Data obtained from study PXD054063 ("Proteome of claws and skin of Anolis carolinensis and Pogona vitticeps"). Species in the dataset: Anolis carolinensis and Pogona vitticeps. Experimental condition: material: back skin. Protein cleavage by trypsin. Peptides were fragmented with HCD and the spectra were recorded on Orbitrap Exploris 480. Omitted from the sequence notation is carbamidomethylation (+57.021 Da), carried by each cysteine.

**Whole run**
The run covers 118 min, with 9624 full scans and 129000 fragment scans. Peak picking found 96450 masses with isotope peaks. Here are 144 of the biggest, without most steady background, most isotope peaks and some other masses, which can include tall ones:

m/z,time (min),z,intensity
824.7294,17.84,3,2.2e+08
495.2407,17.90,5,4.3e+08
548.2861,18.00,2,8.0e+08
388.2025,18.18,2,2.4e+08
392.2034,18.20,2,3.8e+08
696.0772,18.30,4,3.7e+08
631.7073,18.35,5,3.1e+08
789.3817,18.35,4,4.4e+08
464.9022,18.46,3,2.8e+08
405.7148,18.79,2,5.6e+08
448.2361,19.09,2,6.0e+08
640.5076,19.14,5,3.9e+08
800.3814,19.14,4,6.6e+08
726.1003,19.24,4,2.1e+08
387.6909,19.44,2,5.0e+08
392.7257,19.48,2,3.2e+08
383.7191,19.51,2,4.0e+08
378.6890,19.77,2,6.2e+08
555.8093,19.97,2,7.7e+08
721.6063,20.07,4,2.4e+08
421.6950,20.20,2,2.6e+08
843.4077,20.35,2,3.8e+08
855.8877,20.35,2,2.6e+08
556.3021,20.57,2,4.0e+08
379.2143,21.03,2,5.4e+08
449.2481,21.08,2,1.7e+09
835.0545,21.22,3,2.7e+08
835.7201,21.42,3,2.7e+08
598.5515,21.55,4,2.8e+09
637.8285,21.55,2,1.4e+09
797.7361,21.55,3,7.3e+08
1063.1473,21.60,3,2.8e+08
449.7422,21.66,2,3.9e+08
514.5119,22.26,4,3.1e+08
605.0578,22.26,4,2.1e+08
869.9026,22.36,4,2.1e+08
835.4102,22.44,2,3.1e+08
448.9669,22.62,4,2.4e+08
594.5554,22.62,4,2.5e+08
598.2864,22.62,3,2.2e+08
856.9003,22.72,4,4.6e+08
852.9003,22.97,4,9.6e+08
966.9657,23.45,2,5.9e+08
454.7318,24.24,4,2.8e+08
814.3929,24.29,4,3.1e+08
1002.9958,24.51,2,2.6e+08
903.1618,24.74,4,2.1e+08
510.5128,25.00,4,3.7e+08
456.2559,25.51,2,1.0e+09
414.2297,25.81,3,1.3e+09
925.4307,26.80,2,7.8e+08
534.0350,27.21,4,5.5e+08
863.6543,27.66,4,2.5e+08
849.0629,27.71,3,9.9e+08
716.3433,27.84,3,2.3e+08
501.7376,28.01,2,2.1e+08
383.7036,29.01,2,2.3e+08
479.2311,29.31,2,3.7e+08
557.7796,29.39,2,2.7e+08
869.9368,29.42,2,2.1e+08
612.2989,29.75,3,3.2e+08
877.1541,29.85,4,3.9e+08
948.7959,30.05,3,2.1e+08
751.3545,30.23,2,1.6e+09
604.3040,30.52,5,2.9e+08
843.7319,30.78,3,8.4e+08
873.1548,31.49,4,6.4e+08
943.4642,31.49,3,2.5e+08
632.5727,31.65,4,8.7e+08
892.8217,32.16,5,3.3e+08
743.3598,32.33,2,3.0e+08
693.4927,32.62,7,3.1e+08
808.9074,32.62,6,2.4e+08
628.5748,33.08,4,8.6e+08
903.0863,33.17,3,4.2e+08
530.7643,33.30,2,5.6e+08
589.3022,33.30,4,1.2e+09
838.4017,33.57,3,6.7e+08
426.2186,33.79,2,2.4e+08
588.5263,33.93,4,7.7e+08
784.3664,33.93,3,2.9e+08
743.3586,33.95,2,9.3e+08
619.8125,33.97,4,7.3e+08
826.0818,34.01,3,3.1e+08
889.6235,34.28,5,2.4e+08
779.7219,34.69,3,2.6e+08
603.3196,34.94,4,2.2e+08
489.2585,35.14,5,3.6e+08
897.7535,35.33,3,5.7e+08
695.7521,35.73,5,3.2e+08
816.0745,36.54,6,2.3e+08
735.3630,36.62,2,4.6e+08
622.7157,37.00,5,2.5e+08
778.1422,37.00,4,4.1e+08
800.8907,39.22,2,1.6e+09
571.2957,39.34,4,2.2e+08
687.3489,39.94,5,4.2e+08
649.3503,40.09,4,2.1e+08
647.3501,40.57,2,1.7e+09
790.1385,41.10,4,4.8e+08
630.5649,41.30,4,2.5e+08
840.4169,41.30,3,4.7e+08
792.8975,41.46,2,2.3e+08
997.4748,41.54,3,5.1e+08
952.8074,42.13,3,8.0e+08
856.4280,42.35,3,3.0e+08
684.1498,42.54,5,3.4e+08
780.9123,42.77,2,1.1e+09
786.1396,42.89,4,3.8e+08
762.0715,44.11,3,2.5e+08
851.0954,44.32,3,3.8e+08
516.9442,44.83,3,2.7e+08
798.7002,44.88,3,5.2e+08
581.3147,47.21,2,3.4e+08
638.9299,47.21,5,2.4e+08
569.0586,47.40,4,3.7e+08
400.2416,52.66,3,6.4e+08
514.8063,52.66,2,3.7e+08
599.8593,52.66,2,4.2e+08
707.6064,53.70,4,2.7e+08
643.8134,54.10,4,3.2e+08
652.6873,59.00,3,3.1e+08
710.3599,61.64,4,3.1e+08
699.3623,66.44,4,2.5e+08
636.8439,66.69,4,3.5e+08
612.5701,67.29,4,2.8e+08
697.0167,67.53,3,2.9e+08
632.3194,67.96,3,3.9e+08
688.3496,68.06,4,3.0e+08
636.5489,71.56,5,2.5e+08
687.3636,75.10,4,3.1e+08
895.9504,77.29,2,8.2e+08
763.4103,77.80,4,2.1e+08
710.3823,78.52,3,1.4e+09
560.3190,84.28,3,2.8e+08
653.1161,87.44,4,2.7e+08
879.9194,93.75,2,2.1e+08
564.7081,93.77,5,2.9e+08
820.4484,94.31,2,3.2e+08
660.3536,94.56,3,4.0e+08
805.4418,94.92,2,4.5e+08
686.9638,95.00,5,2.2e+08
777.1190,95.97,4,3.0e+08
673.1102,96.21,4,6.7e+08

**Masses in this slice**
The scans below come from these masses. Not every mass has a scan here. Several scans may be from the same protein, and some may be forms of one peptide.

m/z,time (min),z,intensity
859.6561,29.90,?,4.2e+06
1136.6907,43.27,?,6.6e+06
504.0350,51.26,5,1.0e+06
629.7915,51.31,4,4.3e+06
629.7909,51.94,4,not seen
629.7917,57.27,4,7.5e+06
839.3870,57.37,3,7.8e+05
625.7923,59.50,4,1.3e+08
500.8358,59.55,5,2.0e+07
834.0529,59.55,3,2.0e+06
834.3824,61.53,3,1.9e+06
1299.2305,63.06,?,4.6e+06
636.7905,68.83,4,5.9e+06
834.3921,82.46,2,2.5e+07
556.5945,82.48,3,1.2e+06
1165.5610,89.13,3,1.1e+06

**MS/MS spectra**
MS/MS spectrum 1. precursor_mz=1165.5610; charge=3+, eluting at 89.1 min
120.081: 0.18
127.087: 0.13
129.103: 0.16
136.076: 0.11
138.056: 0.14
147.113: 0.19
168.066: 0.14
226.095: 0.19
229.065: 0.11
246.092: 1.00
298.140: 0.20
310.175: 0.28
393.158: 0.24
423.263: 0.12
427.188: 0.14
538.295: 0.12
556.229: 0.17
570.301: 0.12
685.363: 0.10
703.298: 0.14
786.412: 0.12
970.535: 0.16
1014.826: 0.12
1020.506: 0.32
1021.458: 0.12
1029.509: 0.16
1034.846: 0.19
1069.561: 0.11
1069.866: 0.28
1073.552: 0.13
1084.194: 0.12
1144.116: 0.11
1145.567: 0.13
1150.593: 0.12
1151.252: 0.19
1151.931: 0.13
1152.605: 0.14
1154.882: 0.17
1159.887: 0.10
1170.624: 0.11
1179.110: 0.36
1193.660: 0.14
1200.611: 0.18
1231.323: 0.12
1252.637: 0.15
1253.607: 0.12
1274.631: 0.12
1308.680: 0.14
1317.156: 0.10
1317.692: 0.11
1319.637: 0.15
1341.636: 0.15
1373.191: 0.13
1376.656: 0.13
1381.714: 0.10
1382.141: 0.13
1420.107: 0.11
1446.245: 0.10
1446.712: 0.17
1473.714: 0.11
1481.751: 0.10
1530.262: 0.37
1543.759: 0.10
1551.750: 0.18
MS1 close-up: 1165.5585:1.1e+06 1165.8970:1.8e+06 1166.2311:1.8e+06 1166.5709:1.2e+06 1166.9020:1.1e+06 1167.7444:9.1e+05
Proposed peptide: no reliable match

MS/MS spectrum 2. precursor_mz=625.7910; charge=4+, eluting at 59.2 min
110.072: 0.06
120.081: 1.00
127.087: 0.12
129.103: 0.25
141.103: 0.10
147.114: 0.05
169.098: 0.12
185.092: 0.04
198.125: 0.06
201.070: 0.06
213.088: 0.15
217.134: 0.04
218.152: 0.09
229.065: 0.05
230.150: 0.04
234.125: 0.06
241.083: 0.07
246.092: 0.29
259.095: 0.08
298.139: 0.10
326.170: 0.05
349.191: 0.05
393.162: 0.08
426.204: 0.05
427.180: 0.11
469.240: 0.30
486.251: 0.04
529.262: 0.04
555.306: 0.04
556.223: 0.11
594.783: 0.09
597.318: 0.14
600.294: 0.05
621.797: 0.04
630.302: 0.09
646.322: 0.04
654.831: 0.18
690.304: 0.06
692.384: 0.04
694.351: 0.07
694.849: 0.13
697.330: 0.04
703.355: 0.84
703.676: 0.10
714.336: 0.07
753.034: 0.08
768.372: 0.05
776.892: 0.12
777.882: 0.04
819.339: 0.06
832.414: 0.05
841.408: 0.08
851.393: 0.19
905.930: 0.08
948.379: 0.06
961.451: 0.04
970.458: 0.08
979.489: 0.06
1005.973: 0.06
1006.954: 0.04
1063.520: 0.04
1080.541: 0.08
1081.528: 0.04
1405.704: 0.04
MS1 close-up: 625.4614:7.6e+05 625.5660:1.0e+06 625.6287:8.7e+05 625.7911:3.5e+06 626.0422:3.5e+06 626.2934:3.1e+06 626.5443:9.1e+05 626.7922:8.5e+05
Proposed peptide: MNFPAEEEFPDLTKHNNHMAK
Probability correct: 99%
Peak assignments: 120.081 [Imm-F], 703.355 [y12^2], 469.240 [y12^3], 246.092 [b2], 129.103 [y1-H2O], 851.393 [y7], 654.831 [y11^2], 213.088 [internal PD], 597.318 [y10^2], 694.849 [y12-NH3^2], 169.098 [internal PA], 776.892 [y13^2], 556.223 [internal PAEEE], 298.139 [internal PAE], 141.103 [internal PA-CO], 218.152 [y2], 393.162 [b3], 905.930 [y15^2], 841.408 [y14^2], 259.095 [internal EE], 970.458 [y16^2], 1080.541 [y9], 241.083 [internal EE-H2O], 714.336 [y6], 694.351 [y12-H2O^2], 948.379 [b8], 1005.973 [y17^2], 110.072 [Imm-H], 979.489 [y8], 819.339 [b7], 690.304 [b6], 229.065 [b2-NH3], 147.114 [y1], 600.294 [y5], 349.191 [y3], 426.204 [y7^2], 326.170 [internal PDL], 832.414 [y14-H2O^2], 768.372 [y13-NH3^2], 185.092 [internal PD-CO], 486.251 [y4], 1405.704 [y12], 961.451 [y16-H2O^2], 230.150 [internal TK], 646.322 [y11-NH3^2], 1063.520 [y9-NH3]

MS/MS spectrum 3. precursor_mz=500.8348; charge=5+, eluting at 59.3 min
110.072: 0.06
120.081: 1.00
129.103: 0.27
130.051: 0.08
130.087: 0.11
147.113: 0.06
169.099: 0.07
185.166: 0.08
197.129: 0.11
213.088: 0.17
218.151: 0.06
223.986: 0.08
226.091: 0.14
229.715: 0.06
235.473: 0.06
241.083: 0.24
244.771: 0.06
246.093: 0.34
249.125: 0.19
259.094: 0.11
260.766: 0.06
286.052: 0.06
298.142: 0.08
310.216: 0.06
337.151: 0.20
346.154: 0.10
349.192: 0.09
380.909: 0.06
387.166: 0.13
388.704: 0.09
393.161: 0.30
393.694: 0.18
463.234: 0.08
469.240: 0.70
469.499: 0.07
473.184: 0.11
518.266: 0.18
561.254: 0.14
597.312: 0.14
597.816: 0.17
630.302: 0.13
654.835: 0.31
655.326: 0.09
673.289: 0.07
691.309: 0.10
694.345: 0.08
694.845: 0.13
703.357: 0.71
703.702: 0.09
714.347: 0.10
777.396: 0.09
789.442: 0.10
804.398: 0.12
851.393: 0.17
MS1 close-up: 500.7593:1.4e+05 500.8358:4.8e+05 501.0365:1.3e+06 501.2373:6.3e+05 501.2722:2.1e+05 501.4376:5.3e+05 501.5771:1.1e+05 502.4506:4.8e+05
Same neutral mass as scan 2, in a different charge state and at about the same time. The peaks in common include that scan's y2, y3, y6, y7, y10^2, y11^2, y12^2 and y12^3.
Proposed peptide: MNFPAEEEFPDLTKHNNHMAK
Probability correct: 99%
Peak assignments: 120.081 [Imm-F], 703.357 [y12^2], 469.240 [y12^3], 246.093 [b2], 654.835 [y11^2], 393.161 [b3], 129.103 [y1-H2O], 241.083 [internal EE-H2O], 518.266 [y13^3], 213.088 [internal PD], 851.393 [y7], 597.816 [y10^2 isotope], 597.312 [y10^2], 561.254 [b5], 694.845 [y12-NH3^2], 473.184 [b4-NH3], 130.087 [y1-NH3], 259.094 [internal EE], 714.347 [y6], 349.192 [y3], 694.345 [y12-H2O^2], 298.142 [internal PAE], 169.099 [internal PA], 218.151 [y2], 110.072 [Imm-H], 147.113 [y1]

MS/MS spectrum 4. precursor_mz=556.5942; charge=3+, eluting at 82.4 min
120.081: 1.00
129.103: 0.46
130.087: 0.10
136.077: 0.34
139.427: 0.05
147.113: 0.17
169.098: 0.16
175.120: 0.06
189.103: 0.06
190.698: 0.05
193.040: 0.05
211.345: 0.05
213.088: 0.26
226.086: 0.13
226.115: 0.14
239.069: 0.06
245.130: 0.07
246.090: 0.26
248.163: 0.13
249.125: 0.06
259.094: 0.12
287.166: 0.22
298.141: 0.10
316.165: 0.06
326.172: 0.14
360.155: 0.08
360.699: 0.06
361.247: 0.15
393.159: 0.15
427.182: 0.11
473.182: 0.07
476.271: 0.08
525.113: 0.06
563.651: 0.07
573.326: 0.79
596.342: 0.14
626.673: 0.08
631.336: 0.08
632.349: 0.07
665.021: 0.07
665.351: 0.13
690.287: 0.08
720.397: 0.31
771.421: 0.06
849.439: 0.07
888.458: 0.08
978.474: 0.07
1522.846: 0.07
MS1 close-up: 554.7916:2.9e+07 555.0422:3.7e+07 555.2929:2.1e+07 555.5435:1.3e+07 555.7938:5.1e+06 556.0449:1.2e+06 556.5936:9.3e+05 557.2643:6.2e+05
Against scan 2, this peptide measures about 832.37 Da lighter. The peaks in common include that scan's b2, b3, b6 and y1. Moved by the same mass, divided by the ion's charge: that scan's y9 to 248.163 (y2 here), y12 to 573.326 (y5 here), y12^2 to 287.166 (y5^2 here), y13^2 to 360.699 (y6^2 here).
Proposed peptide: MNFPAEEEFPDLTK
Probability correct: 99%
Peak assignments: 120.081 [Imm-F], 573.326 [y5], 129.103 [y1-H2O], 720.397 [y6], 213.088 [internal PD], 246.090 [b2], 287.166 [y5^2], 147.113 [y1], 169.098 [internal PA], 361.247 [y3], 393.159 [b3], 326.172 [internal PDL], 248.163 [y2], 259.094 [internal EE], 427.182 [internal PAEE], 298.141 [internal PAE], 130.087 [y1-NH3], 690.287 [b6], 476.271 [y4], 360.155 [internal FPD], 473.182 [b4-NH3], 849.439 [y7], 245.130 [internal FP], 978.474 [y8], 360.699 [y6^2], 316.165 [internal FPA]

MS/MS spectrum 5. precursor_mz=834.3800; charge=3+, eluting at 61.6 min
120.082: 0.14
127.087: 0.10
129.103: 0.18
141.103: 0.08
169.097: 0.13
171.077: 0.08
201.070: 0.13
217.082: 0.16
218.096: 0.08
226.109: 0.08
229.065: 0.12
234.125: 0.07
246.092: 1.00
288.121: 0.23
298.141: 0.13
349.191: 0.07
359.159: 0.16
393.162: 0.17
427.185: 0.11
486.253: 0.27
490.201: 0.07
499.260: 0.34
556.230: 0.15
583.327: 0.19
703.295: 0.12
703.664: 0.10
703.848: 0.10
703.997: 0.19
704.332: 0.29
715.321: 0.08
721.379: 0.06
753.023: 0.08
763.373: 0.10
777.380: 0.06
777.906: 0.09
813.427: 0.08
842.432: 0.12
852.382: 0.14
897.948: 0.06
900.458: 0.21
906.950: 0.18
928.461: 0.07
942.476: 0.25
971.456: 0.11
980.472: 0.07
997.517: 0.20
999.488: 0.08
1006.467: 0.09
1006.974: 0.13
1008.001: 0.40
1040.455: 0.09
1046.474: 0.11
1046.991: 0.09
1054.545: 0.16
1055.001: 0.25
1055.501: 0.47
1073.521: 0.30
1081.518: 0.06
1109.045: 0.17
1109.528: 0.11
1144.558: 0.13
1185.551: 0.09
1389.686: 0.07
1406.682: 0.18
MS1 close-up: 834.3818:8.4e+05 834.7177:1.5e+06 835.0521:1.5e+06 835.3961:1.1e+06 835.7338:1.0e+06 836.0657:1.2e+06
Compared with scan 3, this peptide measures about 0.98 Da heavier. The peaks in common include scan 3's b2, b3 and y3. Moved by the same mass, divided by the ion's charge: that scan's y6 to 715.321, y7 to 852.382, y12^2 to 703.848.
Proposed peptide: MNFPAEEEFPDLTKHNN[+0.9840]HMAK
Probability correct: 65%
Not ruled out: MNFPAEEEFPDLTKHN[+0.9840]NHMAK [35%]
Localization is not certain.
Peak assignments, taking the likeliest candidate: 246.092 [b2], 1055.501 [y18^2 isotope], 704.332 [y18^3 2nd isotope], 486.253 [y4], 1055.001 [y18^2], 703.997 [y18^3 isotope], 1406.682 [y12], 129.103 [y1-H2O], 393.162 [b3], 556.230 [internal PAEEE], 120.082 [Imm-F], 852.382 [y7], 298.141 [internal PAE], 1006.974 [y17^2 isotope], 703.295 [internal PAEEEF], 229.065 [b2-NH3], 1046.474 [y18-NH3^2], 427.185 [internal PAEE], 703.848 [y12^2], 703.664 [y18^3], 1006.467 [y17^2], 1185.551 [y20^2], 218.096 [a2], 715.321 [y6], 349.191 [y3], 980.472 [y8], 777.380 [y13^2], 1081.518 [y9]

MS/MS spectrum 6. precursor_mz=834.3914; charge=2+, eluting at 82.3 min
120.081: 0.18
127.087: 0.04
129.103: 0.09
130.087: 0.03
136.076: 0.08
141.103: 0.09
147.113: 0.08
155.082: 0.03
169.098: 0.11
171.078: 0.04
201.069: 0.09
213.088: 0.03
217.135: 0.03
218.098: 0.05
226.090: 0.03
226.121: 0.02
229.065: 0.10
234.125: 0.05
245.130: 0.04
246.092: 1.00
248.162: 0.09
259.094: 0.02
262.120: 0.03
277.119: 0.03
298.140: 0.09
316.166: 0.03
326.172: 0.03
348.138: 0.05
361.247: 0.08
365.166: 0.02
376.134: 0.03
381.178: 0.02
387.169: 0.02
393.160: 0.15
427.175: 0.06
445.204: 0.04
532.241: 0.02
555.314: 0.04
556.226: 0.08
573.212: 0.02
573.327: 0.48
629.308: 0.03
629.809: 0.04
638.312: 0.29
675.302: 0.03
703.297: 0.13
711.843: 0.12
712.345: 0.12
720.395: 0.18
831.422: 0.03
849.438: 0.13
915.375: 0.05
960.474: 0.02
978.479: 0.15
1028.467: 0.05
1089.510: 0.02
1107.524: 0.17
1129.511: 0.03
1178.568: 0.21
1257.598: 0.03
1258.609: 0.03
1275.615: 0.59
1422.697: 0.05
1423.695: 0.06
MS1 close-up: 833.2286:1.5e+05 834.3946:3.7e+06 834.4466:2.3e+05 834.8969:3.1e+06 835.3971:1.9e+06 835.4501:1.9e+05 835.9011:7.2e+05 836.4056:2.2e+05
The same neutral mass as scan 4, at another charge and at about the same time. Recurring here: scan 4's b3, y1, y2, y3, y5, y6, y7 and y8.
Proposed peptide: MNFPAEEEFPDLTK
Probability correct: 99%
Peak assignments: 246.092 [b2], 1275.615 [y11], 573.327 [y5], 638.312 [y11^2], 1178.568 [y10], 120.081 [Imm-F], 720.395 [y6], 1107.524 [y9], 393.160 [b3], 978.479 [y8], 849.438 [y7], 703.297 [internal PAEEEF], 712.345 [y12^2 isotope], 711.843 [y12^2], 169.098 [internal PA], 229.065 [b2-NH3], 248.162 [y2], 298.140 [internal PAE], 129.103 [y1-H2O], 141.103 [internal PA-CO], 556.226 [internal PAEEE], 147.113 [y1], 361.247 [y3], 1423.695 [y12 isotope], 234.125 [internal NF-CO], 1422.697 [y12], 218.098 [a2], 245.130 [internal FP], 555.314 [y5-H2O], 629.809 [y11-H2O^2 isotope], 629.308 [y11-H2O^2], 217.135 [internal FP-CO], 326.172 [internal PDL], 213.088 [internal PD], 316.166 [internal FPA], 1258.609 [y11-H2O isotope], 831.422 [y7-H2O], 1257.598 [y11-H2O], 130.087 [y1-NH3], 262.120 [internal NF], 277.119 [internal EF], 376.134 [b3-NH3], 960.474 [y8-H2O], 365.166 [a3], 1089.510 [y9-H2O], 259.094 [internal EE]

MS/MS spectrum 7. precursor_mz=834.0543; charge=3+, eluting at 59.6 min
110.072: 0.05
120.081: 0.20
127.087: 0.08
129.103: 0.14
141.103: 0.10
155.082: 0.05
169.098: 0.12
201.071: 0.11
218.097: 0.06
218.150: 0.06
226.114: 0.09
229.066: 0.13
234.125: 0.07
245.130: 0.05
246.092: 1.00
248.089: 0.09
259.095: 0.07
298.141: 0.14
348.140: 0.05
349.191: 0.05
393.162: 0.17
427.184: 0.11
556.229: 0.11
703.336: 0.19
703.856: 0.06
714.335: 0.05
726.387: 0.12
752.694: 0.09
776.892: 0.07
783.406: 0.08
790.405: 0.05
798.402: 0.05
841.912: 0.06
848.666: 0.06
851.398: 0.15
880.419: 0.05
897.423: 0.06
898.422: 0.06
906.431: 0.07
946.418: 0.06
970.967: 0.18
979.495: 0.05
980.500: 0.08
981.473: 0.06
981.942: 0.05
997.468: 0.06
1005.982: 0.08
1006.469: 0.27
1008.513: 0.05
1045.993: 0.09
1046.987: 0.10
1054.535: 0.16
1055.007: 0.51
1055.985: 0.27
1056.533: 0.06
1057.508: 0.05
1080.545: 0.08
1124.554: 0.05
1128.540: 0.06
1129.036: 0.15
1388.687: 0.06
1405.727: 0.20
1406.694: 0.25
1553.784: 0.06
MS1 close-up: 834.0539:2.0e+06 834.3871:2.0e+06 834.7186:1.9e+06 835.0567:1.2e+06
The same neutral mass as scan 3, at another charge and at about the same time. The peaks in common include scan 3's b2, b3, y2, y3, y6 and y7.
Proposed peptide: MNFPAEEEFPDLTKHNNHMAK
Probability correct: 99%
Peak assignments: 246.092 [b2], 120.081 [Imm-F], 1405.727 [y12], 703.336 [y18^3], 393.162 [b3], 851.398 [y7], 129.103 [y1-H2O], 298.141 [internal PAE], 229.066 [b2-NH3], 427.184 [internal PAEE], 556.229 [internal PAEEE], 1045.993 [y18-NH3^2], 1080.545 [y9], 1005.982 [y17^2], 776.892 [y13^2], 997.468 [y17-NH3^2], 897.423 [y15-NH3^2], 218.150 [y2], 218.097 [a2], 1388.687 [y12-NH3], 110.072 [Imm-H], 349.191 [y3], 714.335 [y6], 979.495 [y8]

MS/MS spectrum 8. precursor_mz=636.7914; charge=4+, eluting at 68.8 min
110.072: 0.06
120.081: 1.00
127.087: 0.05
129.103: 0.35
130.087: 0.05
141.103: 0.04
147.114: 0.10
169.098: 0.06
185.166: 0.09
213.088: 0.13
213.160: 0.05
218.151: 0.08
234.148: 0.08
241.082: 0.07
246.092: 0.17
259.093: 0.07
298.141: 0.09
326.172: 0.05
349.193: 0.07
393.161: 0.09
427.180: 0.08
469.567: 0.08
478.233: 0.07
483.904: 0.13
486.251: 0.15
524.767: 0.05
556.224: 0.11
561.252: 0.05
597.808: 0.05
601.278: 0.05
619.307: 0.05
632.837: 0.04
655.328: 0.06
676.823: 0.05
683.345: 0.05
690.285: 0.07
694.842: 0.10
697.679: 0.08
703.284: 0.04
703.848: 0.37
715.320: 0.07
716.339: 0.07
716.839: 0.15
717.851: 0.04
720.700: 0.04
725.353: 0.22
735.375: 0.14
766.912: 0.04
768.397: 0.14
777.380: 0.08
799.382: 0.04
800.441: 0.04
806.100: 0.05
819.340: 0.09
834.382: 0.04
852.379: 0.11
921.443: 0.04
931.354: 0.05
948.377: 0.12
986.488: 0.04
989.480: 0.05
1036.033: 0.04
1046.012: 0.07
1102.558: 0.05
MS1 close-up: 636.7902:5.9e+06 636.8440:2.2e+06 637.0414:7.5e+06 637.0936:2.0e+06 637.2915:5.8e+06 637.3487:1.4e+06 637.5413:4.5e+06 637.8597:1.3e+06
Proposed peptide: MNFPAEEEFPDLT[+27.9949]KH[+15.9949]NNHMAK
Probability correct: 50%
Not ruled out: MNFPAEEEFP[+15.9949]DLT[+27.9949]KHNNHMAK [30%]; MNFPAEEEFPDLT[+27.9949]KHNNHM[+15.9949]AK [5%]
Localization is not certain.
Peak assignments, taking the likeliest candidate: 120.081 [Imm-F], 129.103 [y1-H2O], 725.353 [y12^2], 246.092 [b2], 486.251 [y4], 716.839 [y12-NH3^2], 483.904 [y12^3], 213.088 [internal PD], 948.377 [b8], 556.224 [internal PAEEE], 147.114 [y1], 298.141 [internal PAE], 819.340 [b7], 393.161 [b3], 218.151 [y2], 241.082 [internal EE-H2O], 259.093 [internal EE], 349.193 [y3], 110.072 [Imm-H], 169.098 [internal PA], 326.172 [internal PDL], 130.087 [y1-NH3], 561.252 [b5], 931.354 [b8-NH3], 619.307 [y10^2], 676.823 [y11^2], 141.103 [internal PA-CO]

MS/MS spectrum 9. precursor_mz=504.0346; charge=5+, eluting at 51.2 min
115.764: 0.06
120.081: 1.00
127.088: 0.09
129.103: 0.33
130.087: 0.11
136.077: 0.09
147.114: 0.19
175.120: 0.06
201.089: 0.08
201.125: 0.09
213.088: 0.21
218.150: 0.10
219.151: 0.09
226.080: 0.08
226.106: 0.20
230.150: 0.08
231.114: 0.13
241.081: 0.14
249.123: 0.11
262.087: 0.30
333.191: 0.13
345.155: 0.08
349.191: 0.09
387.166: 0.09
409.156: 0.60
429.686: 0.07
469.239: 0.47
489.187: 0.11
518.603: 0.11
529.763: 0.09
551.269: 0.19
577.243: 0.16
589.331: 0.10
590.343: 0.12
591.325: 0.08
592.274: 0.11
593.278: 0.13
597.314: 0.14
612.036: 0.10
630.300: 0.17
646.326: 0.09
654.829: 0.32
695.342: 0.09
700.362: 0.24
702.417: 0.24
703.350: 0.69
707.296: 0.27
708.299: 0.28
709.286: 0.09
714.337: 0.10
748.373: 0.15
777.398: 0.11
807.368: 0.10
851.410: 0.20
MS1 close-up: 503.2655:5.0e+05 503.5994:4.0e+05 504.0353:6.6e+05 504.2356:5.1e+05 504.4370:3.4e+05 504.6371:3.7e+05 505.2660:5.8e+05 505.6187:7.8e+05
Compared with scan 7, the neutral mass is about 16.00 Da heavier. Recurring here: that scan's y2, y3 and y6. Moved by the same mass: scan 7's b2 to 262.087, b3 to 409.156.
Proposed peptide: M[+15.9949]NFPAEEEFPDLTKHNNHMAK
Probability correct: 99%
Peak assignments: 120.081 [Imm-F], 703.350 [y12^2], 409.156 [b3], 469.239 [y12^3], 129.103 [y1-H2O], 654.829 [y11^2], 262.087 [b2], 213.088 [internal PD], 147.114 [y1], 577.243 [b5], 597.314 [y10^2], 130.087 [y1-NH3], 489.187 [b4-NH3], 218.150 [y2], 714.337 [y6], 349.191 [y3], 201.125 [y2-NH3], 201.089 [internal AE], 345.155 [b3-CH4SO], 230.150 [internal TK]
Likely co-fragmented peptide: KDVVFLVDGSDGTR (3+), giving 175.120 [y1], 333.191 [y3], 589.331 [b5], 702.417 [b6], 707.296 [y7]

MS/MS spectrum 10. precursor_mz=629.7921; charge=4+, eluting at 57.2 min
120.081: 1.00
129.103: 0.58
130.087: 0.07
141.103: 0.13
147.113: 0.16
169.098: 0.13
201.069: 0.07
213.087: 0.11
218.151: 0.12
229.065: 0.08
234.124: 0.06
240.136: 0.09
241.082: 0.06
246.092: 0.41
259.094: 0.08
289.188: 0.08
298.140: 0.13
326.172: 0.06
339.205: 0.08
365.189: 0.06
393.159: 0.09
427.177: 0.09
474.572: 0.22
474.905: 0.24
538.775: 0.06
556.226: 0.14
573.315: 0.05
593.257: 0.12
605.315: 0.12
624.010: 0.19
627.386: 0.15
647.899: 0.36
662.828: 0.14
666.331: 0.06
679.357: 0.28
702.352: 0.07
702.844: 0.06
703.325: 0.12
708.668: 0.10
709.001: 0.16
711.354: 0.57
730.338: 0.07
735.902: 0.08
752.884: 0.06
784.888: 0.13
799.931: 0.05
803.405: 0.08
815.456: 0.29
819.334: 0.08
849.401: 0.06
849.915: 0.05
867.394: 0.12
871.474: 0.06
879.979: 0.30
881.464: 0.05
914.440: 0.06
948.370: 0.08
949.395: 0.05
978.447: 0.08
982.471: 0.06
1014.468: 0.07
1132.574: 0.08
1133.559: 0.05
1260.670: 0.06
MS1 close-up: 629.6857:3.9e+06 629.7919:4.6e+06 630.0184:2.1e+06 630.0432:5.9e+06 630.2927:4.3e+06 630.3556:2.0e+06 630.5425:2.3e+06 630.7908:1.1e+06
Against scan 7, the neutral mass is about 16.00 Da heavier. Shared peaks include that scan's b2, b3 and y2. Shifted by that mass, divided by the ion's charge: that scan's y3 to 365.189, y6 to 730.338, y7 to 867.394, y13^2 to 784.888, y18^3 to 708.668.
Proposed peptide: MNFPAEEEFPDLTKHNNHM[+15.9949]AK
Probability correct: 99%
Peak assignments: 120.081 [Imm-F], 129.103 [y1-H2O], 711.354 [y12^2], 246.092 [b2], 679.357 [y12-CH4SO^2], 474.905 [y12^3 isotope], 474.572 [y12^3], 147.113 [y1], 709.001 [y18^3 isotope], 556.226 [internal PAEEE], 662.828 [y11^2], 298.140 [internal PAE], 784.888 [y13^2], 169.098 [internal PA], 141.103 [internal PA-CO], 218.151 [y2], 867.394 [y7], 605.315 [y10^2], 213.087 [internal PD], 708.668 [y18^3], 393.159 [b3], 819.334 [b7], 978.447 [y16^2], 229.065 [b2-NH3], 948.370 [b8], 259.094 [internal EE], 130.087 [y1-NH3], 702.352 [y12-H2O^2], 730.338 [y6], 241.082 [internal EE-H2O], 326.172 [internal PDL], 752.884 [y13-CH4SO^2], 702.844 [y12-NH3^2], 849.401 [y14^2], 666.331 [y6-CH4SO], 365.189 [y3], 573.315 [y10-CH4SO^2]
Likely co-fragmented peptide: KEGYDLRVDAIPIQAAK (3+), giving 289.188 [y3], 593.257 [b5], 627.386 [y6], 1260.670 [b11]

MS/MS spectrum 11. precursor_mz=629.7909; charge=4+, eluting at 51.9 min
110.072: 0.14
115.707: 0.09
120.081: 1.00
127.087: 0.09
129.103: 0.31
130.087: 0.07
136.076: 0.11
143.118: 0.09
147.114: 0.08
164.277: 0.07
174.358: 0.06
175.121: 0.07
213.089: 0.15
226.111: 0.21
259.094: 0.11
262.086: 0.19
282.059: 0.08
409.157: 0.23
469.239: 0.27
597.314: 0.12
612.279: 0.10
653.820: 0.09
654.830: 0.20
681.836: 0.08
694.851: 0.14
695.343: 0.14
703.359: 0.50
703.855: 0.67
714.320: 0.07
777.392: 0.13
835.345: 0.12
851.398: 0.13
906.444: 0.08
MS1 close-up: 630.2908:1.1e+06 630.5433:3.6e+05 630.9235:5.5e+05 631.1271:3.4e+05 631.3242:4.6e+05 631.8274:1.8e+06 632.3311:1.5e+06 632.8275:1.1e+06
Same neutral mass as scan 9, at another charge. Recurring here: scan 9's b2, b3, y1, y10^2, y11^2, y12^2 and y12^3.
Proposed peptide: M[+15.9949]NFPAEEEFPDLTKHNNHMAK
Probability correct: 90%
Peak assignments: 120.081 [Imm-F], 703.855 [y12^2 isotope], 703.359 [y12^2], 129.103 [y1-H2O], 469.239 [y12^3], 409.157 [b3], 654.830 [y11^2], 262.086 [b2], 213.089 [internal PD], 110.072 [Imm-H], 694.851 [y12-NH3^2], 851.398 [y7], 835.345 [b7], 597.314 [y10^2], 259.094 [internal EE], 147.114 [y1], 130.087 [y1-NH3]

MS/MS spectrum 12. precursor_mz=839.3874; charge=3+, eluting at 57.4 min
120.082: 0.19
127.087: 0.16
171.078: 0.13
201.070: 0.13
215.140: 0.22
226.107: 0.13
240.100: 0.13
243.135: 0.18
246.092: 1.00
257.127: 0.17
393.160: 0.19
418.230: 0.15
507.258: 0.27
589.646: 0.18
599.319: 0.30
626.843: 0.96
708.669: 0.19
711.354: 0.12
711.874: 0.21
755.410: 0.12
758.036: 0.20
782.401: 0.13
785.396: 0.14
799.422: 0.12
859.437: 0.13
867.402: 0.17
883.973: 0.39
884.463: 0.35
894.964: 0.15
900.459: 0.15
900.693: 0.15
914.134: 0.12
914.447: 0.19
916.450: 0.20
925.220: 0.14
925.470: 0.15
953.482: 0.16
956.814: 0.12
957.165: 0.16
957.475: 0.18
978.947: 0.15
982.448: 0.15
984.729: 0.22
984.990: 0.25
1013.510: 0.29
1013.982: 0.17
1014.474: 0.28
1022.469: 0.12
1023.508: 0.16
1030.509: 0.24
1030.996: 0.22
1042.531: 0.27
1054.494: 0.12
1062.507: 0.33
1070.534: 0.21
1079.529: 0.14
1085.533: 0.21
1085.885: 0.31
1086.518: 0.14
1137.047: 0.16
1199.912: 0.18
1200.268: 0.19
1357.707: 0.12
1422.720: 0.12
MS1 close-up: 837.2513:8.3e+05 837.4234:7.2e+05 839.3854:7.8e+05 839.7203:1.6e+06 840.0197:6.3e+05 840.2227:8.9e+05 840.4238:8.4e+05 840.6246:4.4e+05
The same neutral mass as scan 10, in a different charge state and at about the same time. Recurring here: scan 10's b2, b3, y7, y12^2 and y18^3.
Proposed peptide: MNFPAEEEFPDLTKHNNHM[+15.9949]AK
Probability correct: 90%
Peak assignments: 246.092 [b2], 1062.507 [y18^2], 1030.509 [y18-CH4SO^2], 120.082 [Imm-F], 393.160 [b3], 708.669 [y18^3], 1013.982 [y17^2], 867.402 [y7], 1079.529 [y9-NH3], 711.354 [y12^2], 1357.707 [y12-CH4SO]

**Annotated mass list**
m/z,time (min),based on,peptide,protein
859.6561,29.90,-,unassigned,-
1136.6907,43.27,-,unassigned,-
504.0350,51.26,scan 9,M[+15.9949]NFPAEEEFPDLTKHNNHMAK,CKM
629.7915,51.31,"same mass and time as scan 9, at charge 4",M[+15.9949]NFPAEEEFPDLTKHNNHMAK,CKM
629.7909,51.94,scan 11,M[+15.9949]NFPAEEEFPDLTKHNNHMAK,CKM
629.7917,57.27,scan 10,MNFPAEEEFPDLTKHNNHM[+15.9949]AK,CKM
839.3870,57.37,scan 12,MNFPAEEEFPDLTKHNNHM[+15.9949]AK,CKM
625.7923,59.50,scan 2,MNFPAEEEFPDLTKHNNHMAK,CKM
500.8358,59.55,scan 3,MNFPAEEEFPDLTKHNNHMAK,CKM
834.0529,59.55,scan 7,MNFPAEEEFPDLTKHNNHMAK,CKM
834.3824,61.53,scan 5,MNFPAEEEFPDLTKHNN[+0.9840]HMAK (site uncertain),CKM
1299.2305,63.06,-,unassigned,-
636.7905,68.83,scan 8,MNFPAEEEFPDLT[+27.9949]KH[+15.9949]NNHMAK (site uncertain),CKM
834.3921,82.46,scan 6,MNFPAEEEFPDLTK,CKM
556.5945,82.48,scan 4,MNFPAEEEFPDLTK,CKM
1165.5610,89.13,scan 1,unassigned,-

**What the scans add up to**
- Scans 2, 3, 4, 5, 6, 7, 8, 9, 10, 11 and 12: 2 peptides of Creatine kinase M-type (CKM, A0A6J0T6F6). These scans cover residues 12-32 of its 381 residues.